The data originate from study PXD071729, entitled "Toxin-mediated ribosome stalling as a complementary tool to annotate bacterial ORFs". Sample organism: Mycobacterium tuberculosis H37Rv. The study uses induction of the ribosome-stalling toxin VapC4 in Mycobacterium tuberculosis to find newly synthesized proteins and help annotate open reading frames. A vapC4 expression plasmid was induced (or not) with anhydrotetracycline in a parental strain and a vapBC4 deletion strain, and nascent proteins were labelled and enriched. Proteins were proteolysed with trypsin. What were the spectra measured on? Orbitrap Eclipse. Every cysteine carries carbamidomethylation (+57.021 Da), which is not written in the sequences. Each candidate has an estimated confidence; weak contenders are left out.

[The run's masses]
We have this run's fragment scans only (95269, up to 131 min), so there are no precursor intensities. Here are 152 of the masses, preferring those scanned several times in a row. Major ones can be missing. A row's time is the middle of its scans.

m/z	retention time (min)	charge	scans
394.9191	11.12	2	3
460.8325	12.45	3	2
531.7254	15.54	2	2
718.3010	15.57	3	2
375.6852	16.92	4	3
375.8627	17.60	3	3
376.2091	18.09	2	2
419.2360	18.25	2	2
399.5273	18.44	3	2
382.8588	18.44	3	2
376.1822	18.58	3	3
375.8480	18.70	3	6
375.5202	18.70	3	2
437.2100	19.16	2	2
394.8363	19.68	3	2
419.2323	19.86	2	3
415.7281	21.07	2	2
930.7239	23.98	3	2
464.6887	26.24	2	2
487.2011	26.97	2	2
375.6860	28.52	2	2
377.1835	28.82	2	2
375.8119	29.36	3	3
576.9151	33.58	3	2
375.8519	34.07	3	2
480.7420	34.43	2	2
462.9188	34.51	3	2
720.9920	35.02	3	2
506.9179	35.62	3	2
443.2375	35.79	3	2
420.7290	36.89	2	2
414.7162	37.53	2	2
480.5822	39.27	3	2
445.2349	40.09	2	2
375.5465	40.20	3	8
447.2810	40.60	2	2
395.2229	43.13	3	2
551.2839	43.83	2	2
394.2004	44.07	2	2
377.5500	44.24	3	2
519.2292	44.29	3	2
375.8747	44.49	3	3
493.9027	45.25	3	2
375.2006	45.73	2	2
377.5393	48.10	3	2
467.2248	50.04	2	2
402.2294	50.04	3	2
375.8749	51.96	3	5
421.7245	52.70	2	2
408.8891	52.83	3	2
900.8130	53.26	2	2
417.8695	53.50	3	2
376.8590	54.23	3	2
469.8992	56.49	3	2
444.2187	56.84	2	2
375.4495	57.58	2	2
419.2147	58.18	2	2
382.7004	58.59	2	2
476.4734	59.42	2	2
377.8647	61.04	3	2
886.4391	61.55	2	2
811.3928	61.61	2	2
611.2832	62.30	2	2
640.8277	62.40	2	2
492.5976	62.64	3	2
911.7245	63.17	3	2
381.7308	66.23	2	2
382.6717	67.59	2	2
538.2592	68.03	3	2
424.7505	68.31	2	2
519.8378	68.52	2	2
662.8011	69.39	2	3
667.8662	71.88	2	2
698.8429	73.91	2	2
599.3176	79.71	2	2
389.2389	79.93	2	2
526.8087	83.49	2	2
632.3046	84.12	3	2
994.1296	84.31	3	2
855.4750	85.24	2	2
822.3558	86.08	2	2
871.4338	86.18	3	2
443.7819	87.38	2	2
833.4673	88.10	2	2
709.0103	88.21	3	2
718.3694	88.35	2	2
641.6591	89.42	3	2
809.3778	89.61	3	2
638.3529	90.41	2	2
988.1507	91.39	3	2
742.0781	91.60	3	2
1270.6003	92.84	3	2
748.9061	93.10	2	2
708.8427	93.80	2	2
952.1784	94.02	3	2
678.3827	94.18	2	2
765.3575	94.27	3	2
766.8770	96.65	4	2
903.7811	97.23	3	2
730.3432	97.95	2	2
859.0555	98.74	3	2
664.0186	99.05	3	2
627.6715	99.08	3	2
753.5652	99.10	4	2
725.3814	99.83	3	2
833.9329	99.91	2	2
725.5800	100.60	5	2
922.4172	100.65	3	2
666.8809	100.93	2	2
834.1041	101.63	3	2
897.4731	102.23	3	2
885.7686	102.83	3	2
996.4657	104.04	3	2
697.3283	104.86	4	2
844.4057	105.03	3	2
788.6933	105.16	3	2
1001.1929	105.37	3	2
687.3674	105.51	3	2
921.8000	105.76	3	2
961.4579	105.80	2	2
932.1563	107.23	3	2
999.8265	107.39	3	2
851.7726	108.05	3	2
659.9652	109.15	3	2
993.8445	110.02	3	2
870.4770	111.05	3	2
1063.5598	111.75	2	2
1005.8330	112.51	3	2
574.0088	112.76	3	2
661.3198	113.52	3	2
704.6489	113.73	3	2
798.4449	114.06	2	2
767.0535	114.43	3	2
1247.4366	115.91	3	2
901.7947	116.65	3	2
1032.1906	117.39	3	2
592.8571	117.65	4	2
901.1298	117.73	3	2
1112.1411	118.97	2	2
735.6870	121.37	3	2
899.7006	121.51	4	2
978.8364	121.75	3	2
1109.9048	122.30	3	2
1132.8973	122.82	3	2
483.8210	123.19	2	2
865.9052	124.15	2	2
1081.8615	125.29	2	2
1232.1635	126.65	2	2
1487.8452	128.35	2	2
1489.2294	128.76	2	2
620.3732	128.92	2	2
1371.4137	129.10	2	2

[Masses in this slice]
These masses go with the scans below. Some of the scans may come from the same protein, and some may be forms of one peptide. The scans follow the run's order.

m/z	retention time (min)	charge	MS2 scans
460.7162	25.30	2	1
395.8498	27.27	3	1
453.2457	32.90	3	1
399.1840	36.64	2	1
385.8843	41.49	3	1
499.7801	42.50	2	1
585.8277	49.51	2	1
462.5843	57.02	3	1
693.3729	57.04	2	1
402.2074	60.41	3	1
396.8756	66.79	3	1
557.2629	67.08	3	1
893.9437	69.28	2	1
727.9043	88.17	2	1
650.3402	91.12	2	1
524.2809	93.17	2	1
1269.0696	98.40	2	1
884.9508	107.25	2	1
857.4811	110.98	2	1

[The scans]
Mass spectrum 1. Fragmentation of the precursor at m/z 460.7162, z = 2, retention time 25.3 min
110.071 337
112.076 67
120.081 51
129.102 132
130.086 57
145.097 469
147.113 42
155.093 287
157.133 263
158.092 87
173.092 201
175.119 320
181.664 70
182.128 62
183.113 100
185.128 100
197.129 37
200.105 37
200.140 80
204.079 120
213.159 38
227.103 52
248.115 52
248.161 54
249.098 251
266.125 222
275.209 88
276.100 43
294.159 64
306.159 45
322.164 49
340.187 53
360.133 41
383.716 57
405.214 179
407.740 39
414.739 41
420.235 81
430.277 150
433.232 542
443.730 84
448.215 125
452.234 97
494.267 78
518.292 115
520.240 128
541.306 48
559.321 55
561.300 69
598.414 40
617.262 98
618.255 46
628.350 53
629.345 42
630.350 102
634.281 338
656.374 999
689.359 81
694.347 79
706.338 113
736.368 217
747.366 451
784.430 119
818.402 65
Peak annotations:
mz,ion
175.119,y1+
448.215,y4+
561.300,y5+
689.359,y6+
360.133,b3+
158.092,y1-NH3+
204.079,a2+
Assignment: CAQLSADR
Confidence: favoured
Other candidates: none
Looks chimeric with: TALNDTER (2+, m/z 460.23): b2+ 173.092, y4+ 520.240, y5+ 634.281, y6+ 747.366, y7+ 818.402

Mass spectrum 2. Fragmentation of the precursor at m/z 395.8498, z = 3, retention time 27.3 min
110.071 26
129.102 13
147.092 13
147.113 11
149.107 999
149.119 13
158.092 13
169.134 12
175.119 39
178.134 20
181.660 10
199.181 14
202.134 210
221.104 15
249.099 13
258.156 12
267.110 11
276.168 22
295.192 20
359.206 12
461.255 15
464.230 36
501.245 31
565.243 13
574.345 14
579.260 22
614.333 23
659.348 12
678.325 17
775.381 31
Peak annotations:
mz,ion
175.119,y1+
276.168,y2+
464.230,y4+
579.260,y5+
678.325,y6+
775.381,y7+
158.092,y1-NH3+
258.156,y2-H2O+
110.071,immonium H
Assignment: GSEHPVDGMTR
Confidence: probable
Other candidates: none

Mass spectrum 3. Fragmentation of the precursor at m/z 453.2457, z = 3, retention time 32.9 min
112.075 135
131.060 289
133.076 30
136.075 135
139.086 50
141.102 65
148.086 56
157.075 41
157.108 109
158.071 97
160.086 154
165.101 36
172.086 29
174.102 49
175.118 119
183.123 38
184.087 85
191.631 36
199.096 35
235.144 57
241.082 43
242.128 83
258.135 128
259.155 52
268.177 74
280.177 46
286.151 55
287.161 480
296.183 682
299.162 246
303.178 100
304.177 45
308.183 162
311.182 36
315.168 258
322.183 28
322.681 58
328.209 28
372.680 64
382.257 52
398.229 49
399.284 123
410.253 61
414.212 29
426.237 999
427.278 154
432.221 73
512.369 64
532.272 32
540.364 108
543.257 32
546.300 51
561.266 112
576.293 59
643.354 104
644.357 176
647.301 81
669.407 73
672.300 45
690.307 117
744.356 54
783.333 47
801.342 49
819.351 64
Peak annotations: -
Assignment: not identified

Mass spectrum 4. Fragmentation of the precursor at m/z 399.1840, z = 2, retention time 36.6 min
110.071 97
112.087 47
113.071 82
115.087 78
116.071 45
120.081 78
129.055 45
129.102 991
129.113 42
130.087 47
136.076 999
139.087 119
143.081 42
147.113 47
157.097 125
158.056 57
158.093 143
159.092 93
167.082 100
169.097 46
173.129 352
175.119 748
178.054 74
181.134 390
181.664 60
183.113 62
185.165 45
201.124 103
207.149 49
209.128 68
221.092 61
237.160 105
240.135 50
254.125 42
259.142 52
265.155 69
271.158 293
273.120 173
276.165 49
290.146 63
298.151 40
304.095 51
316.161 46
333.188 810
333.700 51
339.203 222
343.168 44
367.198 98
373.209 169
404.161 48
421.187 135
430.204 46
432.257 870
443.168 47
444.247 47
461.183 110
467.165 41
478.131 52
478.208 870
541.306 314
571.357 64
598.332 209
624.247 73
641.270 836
Peak annotations:
mz,ion
175.119,y1+
290.146,y2+
421.187,y3+
478.208,y4+
641.270,y5+
157.097,b2+
158.093,y1-NH3+
273.120,y2-NH3+
404.161,y3-NH3+
461.183,y4-NH3+
624.247,y5-NH3+
139.087,b2-H2O+
129.102,a2+
221.092,int YG
304.095,int GMD
112.087,immonium R-NH3
129.113,immonium R
136.076,immonium Y
Assignment: GVYGMDR
Confidence: secure
Other candidates: none

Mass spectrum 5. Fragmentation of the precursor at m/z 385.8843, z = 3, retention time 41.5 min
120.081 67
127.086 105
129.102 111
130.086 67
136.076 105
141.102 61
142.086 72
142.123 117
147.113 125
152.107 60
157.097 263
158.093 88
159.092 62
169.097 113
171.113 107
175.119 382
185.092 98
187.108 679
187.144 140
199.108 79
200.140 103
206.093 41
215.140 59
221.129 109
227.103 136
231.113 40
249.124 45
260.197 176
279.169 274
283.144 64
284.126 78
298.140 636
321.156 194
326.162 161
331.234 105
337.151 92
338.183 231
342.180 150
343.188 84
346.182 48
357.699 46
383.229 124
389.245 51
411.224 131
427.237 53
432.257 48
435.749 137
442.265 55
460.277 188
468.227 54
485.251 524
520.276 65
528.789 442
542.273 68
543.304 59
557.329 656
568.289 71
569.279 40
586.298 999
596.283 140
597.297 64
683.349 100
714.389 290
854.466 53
Peak annotations:
mz,ion
175.119,y1+
432.257,y4+
714.389,y7+
357.699,y7++
435.749,y8++
528.789,y9++
158.093,y1-NH3+
427.237,y8-NH3++
520.276,y9-NH3++
159.092,immonium W
Assignment: VWRPGQGTVR
Confidence: secure
Other candidates: none

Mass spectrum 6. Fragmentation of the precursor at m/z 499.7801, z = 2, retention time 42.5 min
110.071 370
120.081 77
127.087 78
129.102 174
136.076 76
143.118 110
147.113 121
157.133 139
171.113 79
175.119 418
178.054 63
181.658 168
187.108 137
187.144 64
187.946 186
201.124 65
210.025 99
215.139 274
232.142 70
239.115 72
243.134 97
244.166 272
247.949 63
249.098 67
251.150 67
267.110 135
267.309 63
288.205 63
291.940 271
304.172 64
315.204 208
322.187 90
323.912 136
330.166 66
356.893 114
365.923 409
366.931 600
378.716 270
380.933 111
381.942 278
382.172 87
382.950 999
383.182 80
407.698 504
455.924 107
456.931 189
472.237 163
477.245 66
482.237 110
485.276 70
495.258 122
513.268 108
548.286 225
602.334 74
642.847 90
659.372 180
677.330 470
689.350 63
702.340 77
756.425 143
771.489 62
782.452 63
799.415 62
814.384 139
Peak annotations:
mz,ion
147.113,y1+
244.166,y2+
659.372,y7+
756.425,y8+
378.716,y8++
243.134,b2+
129.102,y1-H2O+
215.139,a2+
Assignment: LEPGGSTIPK
Confidence: probable
Other candidates: none
Looks chimeric with: ALHEMLER (2+, m/z 499.76): y1+ 175.119, b3+ 322.187, y4+ 548.286, y5+ 677.330, y6+ 814.384

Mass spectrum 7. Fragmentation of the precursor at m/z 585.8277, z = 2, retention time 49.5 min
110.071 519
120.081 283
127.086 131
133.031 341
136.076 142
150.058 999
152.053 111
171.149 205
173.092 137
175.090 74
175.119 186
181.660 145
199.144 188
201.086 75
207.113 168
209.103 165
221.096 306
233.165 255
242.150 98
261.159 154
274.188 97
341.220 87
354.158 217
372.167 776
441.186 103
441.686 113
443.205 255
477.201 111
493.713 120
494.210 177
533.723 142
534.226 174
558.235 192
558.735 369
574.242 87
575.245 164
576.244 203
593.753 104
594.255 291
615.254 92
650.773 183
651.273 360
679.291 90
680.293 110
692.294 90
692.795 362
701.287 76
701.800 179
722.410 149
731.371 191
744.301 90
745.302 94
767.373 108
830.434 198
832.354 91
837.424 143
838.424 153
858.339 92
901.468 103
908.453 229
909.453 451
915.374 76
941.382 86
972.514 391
Peak annotations:
mz,ion
175.119,y1+
274.188,y2+
731.371,y6+
830.434,y7+
901.468,y8+
972.514,y9+
199.144,b2+
341.220,b4+
171.149,a2+
Assignment: VVAAVQEAEVR
Confidence: probable
Other candidates: none

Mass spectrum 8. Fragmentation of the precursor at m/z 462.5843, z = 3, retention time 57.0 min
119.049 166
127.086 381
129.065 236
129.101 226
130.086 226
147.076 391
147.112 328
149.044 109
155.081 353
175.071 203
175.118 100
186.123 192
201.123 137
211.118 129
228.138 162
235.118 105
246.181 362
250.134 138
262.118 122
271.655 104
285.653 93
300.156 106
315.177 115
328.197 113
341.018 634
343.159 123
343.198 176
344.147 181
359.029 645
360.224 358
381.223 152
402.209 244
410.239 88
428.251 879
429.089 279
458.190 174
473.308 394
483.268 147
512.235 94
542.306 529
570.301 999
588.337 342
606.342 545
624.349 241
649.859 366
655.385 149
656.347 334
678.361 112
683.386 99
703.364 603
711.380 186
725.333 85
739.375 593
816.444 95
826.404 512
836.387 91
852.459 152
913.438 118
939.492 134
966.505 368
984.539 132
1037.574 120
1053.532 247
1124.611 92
Peak annotations:
mz,ion
147.112,y1+
246.181,y2+
360.224,y3+
473.308,y4+
588.337,y5+
703.364,y6+
816.444,y7+
984.539,y9+
606.342,y11++
649.859,y12++
175.071,b2+
402.209,b4+
250.134,b5++
570.301,b6+
285.653,b6++
683.386,b7+
913.438,b9+
129.101,y1-H2O+
130.086,y1-NH3+
343.198,y3-NH3+
147.076,a2+
542.306,a6+
655.385,a7+
300.156,int ALD
315.177,int SAR
343.159,int DIN
344.147,int LDD
458.190,int DDIN
512.235,int PALDD
Assignment: SSARPALDDINVK
Confidence: secure
Other candidates: none

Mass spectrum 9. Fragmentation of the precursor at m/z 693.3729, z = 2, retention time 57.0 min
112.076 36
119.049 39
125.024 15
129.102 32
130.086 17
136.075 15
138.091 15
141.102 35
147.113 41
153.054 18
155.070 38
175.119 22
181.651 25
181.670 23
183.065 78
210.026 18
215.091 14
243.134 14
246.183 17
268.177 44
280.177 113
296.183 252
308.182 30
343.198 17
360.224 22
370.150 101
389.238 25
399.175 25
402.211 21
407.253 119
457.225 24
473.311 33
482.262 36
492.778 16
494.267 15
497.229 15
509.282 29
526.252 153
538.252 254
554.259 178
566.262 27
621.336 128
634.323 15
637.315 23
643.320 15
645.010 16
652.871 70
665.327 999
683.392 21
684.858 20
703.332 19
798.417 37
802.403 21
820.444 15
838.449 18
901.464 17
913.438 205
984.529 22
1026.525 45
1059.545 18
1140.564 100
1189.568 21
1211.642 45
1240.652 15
Same neutral mass as scan 8, in a different charge state and at about the same time. The peaks in common include that scan's b4+, b7+, b9+, y1+, y2+, y3+, y4+ and y9+.
Peak annotations:
mz,ion
147.113,y1+
246.183,y2+
360.224,y3+
473.311,y4+
984.529,y9+
492.778,y9++
402.211,b4+
683.392,b7+
798.417,b8+
913.438,b9+
457.225,b9++
1026.525,b10+
1140.564,b11+
129.102,y1-H2O+
130.086,y1-NH3+
343.198,y3-NH3+
684.858,precursor-NH3++
Assignment: SSARPALDDINVK
Confidence: secure
Other candidates: none

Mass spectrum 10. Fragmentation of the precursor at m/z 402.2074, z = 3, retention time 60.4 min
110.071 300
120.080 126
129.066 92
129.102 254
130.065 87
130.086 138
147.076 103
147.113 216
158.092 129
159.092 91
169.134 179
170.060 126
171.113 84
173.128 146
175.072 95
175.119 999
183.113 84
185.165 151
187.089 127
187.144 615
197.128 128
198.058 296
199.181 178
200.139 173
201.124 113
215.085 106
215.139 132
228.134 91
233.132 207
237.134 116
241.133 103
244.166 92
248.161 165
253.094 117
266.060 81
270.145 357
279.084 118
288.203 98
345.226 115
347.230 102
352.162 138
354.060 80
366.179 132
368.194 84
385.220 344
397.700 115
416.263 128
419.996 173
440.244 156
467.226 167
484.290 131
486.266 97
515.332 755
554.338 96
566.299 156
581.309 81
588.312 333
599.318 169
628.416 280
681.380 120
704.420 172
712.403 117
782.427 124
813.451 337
Peak annotations:
mz,ion
147.113,y1+
248.161,y2+
347.230,y3+
484.290,y4+
599.318,y5+
712.403,y6+
813.451,y7+
279.084,b2+
129.102,y1-H2O+
130.086,y1-NH3+
581.309,y5-H2O+
215.085,b2-CH4SO+
110.071,immonium H
Assignment: M(ox)MITLDHVTK
Confidence: uncertain
Other candidates: MM(ox)ITLDHVTK [uncertain]

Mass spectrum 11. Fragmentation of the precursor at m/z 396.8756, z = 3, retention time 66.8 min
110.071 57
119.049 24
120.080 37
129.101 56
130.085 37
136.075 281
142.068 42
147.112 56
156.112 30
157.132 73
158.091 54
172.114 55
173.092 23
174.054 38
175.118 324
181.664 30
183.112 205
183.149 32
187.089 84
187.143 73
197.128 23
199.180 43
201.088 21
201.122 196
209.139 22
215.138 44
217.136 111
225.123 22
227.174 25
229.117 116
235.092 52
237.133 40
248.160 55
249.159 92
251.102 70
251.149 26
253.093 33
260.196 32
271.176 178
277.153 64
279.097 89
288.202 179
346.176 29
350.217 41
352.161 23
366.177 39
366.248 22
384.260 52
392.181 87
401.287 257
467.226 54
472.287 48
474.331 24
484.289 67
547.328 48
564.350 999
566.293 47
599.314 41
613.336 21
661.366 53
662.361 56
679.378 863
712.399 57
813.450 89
Peak annotations:
mz,ion
147.112,y1+
248.160,y2+
484.289,y4+
599.314,y5+
712.399,y6+
813.450,y7+
129.101,y1-H2O+
130.085,y1-NH3+
235.092,a2+
110.071,immonium H
Assignment: MMITLDHVTK
Confidence: probable
Other candidates: none

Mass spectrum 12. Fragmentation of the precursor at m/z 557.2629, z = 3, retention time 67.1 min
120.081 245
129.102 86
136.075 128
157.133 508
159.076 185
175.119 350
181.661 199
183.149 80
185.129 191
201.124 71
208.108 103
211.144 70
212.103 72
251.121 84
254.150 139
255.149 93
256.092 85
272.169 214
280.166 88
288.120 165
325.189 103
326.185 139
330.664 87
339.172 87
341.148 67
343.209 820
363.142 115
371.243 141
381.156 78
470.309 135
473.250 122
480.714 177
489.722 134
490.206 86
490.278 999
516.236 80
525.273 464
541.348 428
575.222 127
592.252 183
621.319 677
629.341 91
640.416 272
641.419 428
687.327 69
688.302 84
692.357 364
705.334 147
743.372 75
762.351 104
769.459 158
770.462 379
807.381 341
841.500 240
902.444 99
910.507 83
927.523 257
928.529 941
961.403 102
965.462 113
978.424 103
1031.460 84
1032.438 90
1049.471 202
Peak annotations:
mz,ion
175.119,y1+
343.209,y3+
490.278,y4+
621.319,y5+
692.357,y6+
807.381,y7+
965.462,y9+
381.156,b3+
592.252,b5+
705.334,b6+
762.351,b7+
978.424,b9+
489.722,b9++
1049.471,b10+
326.185,y3-NH3+
473.250,y4-NH3+
363.142,b3-H2O+
575.222,b5-NH3+
687.327,b6-H2O+
688.302,b6-NH3+
961.403,b9-NH3+
480.714,b9-H2O++
1031.460,b10-H2O+
1032.438,b10-NH3+
516.236,b10-H2O++
159.076,int GT
212.103,int PN
288.120,int TDA
325.189,int PNI
120.081,immonium F
Assignment: QDHPNIGTDAMFPAR
Confidence: secure
Other candidates: none
Looks chimeric with: ALSAEVAVVPR (2+, m/z 556.33): b2+ 185.129, y3+ 371.243, y4+ 470.309, y5+ 541.348, y6+ 640.416, y7+ 769.459, y9+ 927.523

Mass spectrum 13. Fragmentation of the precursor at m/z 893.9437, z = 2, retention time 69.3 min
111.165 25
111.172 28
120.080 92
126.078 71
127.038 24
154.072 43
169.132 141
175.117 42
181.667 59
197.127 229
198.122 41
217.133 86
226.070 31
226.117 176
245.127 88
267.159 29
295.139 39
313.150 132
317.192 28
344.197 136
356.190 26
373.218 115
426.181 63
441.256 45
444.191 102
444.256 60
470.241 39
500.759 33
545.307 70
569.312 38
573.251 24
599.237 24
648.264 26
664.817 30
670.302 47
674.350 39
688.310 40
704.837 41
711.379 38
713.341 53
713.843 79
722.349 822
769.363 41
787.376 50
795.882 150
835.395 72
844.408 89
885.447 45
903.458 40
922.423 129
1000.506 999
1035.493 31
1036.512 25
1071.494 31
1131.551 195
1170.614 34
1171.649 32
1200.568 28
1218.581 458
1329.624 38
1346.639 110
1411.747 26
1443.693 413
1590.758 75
Peak annotations:
mz,ion
175.117,y1+
373.218,y3+
444.256,y4+
545.307,y5+
674.350,y6+
903.458,y8+
1000.506,y9+
500.759,y9++
1131.551,y10+
1218.581,y11+
1346.639,y12+
1443.693,y13+
722.349,y13++
1590.758,y14+
795.882,y14++
844.408,y15++
197.127,b2+
344.197,b3+
441.256,b4+
569.312,b5+
787.376,b7+
356.190,y3-NH3+
1200.568,y11-H2O+
1329.624,y12-NH3+
664.817,y12-H2O++
713.341,y13-H2O++
713.843,y13-NH3++
835.395,y15-H2O++
769.363,b7-H2O+
169.132,a2+
885.447,precursor-NH3++
198.122,int PQ-CO
217.133,int PF-CO
226.117,int PQ
245.127,int PF
295.139,int PQS-H2O
313.150,int PQS
444.191,int PQSM
470.241,int PFPQ
688.310,int PFPQSM
120.080,immonium F
Assignment: VPFPQSMPTQETAPTR
Confidence: secure
Other candidates: none

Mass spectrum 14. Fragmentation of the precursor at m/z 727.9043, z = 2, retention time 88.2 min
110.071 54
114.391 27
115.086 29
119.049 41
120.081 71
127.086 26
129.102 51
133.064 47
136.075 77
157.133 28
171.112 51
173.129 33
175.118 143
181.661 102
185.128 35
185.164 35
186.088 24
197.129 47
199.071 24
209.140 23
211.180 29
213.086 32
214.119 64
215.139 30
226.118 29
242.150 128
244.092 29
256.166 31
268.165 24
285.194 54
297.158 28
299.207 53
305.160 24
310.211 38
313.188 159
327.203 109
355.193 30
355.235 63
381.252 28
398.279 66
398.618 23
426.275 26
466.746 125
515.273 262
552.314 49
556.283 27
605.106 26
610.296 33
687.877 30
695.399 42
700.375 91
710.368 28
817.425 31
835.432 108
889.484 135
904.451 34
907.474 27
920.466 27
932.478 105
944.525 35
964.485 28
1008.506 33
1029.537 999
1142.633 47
Peak annotations:
mz,ion
175.118,y1+
552.314,y4+
835.432,y7+
932.478,y8+
466.746,y8++
1029.537,y9+
515.273,y9++
171.112,b2+
242.150,b3+
313.188,b4+
426.275,b5+
817.425,y7-H2O+
285.194,a4+
398.279,a5+
157.133,int AL-CO
185.128,int AL
197.129,int LT-H2O
214.119,int AAA
215.139,int LT
256.166,int AAL
327.203,int AAAL
136.075,immonium Y
Assignment: VAAALPPPADYLTR
Confidence: secure
Other candidates: none

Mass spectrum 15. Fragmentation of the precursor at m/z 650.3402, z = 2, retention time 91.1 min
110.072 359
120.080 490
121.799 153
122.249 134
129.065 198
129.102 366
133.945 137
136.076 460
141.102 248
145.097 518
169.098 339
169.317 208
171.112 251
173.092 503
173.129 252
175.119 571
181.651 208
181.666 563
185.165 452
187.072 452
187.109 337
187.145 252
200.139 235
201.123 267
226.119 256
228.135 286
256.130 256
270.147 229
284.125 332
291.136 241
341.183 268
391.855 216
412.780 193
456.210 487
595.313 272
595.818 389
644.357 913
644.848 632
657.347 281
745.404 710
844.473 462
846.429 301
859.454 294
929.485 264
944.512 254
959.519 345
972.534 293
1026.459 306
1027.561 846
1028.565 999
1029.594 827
Peak annotations: -
Assignment: unknown

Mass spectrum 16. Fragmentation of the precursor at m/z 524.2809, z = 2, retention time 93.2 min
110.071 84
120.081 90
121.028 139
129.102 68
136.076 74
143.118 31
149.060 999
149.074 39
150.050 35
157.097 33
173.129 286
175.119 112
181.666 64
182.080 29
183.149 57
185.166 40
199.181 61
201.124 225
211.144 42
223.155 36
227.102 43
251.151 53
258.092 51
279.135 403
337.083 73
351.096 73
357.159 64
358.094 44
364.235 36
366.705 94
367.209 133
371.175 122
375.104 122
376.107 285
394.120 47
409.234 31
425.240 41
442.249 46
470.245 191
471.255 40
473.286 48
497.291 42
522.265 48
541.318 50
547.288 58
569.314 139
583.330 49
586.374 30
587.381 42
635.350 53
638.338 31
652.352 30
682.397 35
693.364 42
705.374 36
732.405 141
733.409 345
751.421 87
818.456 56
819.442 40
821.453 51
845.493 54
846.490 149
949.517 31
Peak annotations:
mz,ion
182.080,y1+
279.135,y2+
357.159,b3+
470.245,b4+
569.314,b5+
682.397,b6+
751.421,b7-H2O+
442.249,a4+
541.318,a5+
136.076,immonium Y
Assignment: VPCLVISPY
Confidence: favoured
Other candidates: VPCIVISPY [outside chance]

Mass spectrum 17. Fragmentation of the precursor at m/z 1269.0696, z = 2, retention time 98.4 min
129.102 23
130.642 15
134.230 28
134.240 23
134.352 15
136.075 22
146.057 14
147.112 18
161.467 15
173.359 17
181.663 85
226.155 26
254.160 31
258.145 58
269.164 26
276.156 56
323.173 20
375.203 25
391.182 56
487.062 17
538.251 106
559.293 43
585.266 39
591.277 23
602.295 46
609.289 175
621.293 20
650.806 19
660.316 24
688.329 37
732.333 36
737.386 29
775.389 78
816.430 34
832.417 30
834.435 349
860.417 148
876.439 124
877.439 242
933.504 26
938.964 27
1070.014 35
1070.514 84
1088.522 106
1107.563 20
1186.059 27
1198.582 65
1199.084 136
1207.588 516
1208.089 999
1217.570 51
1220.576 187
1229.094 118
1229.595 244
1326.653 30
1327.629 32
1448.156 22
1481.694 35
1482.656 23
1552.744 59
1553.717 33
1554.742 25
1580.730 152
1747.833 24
Peak annotations: -
Assignment: no peptide assigned

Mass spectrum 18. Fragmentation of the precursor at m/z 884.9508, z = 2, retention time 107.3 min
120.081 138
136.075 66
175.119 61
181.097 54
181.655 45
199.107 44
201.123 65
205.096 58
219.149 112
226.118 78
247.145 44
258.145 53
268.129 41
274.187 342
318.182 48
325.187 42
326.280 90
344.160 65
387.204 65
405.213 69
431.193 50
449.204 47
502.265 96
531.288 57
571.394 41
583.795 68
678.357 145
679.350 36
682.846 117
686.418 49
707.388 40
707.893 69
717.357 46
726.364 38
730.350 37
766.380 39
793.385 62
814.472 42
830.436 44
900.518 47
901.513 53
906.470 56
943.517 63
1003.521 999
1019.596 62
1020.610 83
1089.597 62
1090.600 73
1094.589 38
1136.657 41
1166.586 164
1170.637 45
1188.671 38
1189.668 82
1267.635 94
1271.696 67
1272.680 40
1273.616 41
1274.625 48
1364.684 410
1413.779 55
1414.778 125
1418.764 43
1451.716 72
Peak annotations:
mz,ion
175.119,y1+
274.187,y2+
531.288,y5+
678.357,y6+
793.385,y7+
906.470,y8+
1003.521,y9+
1166.586,y10+
583.795,y10++
1267.635,y11+
1364.684,y12+
682.846,y12++
1451.716,y13+
726.364,y13++
205.096,b2+
318.182,b3+
405.213,b4+
502.265,b5+
766.380,b7+
717.357,y13-H2O++
387.204,b4-H2O+
181.097,int PT-H2O
199.107,int PT
201.123,int IS
258.145,int GIS
449.204,int SPTY
120.081,immonium F
136.075,immonium Y
Assignment: FGISPTYPLDFAADVR
Confidence: secure
Other candidates: none

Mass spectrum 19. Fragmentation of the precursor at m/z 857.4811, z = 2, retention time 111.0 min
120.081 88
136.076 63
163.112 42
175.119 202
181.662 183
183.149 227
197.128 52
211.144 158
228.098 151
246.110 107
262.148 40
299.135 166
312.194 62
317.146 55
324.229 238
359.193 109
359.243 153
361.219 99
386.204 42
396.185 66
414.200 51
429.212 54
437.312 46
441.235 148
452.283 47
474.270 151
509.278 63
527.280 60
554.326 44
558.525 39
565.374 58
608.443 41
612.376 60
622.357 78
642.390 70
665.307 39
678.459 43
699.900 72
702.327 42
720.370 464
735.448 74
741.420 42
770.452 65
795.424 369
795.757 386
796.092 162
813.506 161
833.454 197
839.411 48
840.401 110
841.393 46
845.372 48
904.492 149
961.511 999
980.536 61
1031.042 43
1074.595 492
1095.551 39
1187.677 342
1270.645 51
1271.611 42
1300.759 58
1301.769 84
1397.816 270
Peak annotations:
mz,ion
175.119,y1+
262.148,y2+
361.219,y3+
720.370,y6+
833.454,y7+
904.492,y8+
961.511,y9+
1074.595,y10+
1187.677,y11+
1300.759,y12+
1397.816,y13+
246.110,b3+
317.146,b4+
414.200,b5+
527.280,b6+
228.098,b3-H2O+
299.135,b4-H2O+
396.185,b5-H2O+
509.278,b6-H2O+
622.357,b7-H2O+
735.448,b8-H2O+
386.204,a5+
183.149,int PI-CO
211.144,int PI
324.229,int PIL
437.312,int PILL
565.374,int PILLGA
120.081,immonium F
1301.769,y12+ isotope
Assignment: SGTAPILLGALPFDVSR
Confidence: secure
Other candidates: none

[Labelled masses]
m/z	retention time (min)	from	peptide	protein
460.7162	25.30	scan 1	CAQLSADR (uncertain)	menF, if the peptide is right
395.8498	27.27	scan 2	GSEHPVDGMTR	plcB
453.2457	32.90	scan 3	unknown	-
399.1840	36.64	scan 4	GVYGMDR	ftsE
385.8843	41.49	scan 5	VWRPGQGTVR	lipF
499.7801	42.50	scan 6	LEPGGSTIPK	Rv3402c
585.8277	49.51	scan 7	VVAAVQEAEVR	Rv3402c
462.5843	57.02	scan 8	SSARPALDDINVK	ftsE
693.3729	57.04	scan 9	SSARPALDDINVK	ftsE
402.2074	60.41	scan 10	M(ox)MITLDHVTK (site uncertain)	ftsE
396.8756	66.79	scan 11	MMITLDHVTK	ftsE
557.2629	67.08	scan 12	QDHPNIGTDAMFPAR	lipF
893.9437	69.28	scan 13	VPFPQSMPTQETAPTR	plcB
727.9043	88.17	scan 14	VAAALPPPADYLTR	menF
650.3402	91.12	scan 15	unknown	-
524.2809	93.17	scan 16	VPCLVISPY (I or L uncertain)	plcB (or a close relative)
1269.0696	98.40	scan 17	unknown	-
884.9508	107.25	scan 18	FGISPTYPLDFAADVR	plcB
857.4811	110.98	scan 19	SGTAPILLGALPFDVSR	menF

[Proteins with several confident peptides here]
- Scans 2, 13, 16 and 18: 4 peptides of Phospholipase C B (plcB, P9WIB3). These scans cover residues 2-12, 283-298, 400-408 and 499-514 of its 521 residues. 1 of the peptides could also come from a close relative.
- Scans 4, 8, 9, 10 and 11: 3 peptides of Cell division ATP-binding protein FtsE (ftsE, O05779). These scans cover residues 1-10, 14-26 and 224-230 of its 230 residues.
- Scans 5 and 12: 2 peptides of Carboxylesterase/phospholipase LipF (lipF, O06350). These scans cover residues 75-84 and 224-238 of its 373 residues.
- Scans 6 and 7: 2 peptides of Protein Rv3402c (Rv3402c, P9WGJ7). These scans cover residues 28-37 and 400-410 of its 412 residues.
- Scans 14 and 19: 2 peptides of Putative isochorismate synthase MenF (menF, P9WFW9). These scans cover residues 44-60 and 89-102 of its 372 residues. Scan 1 may belong here too.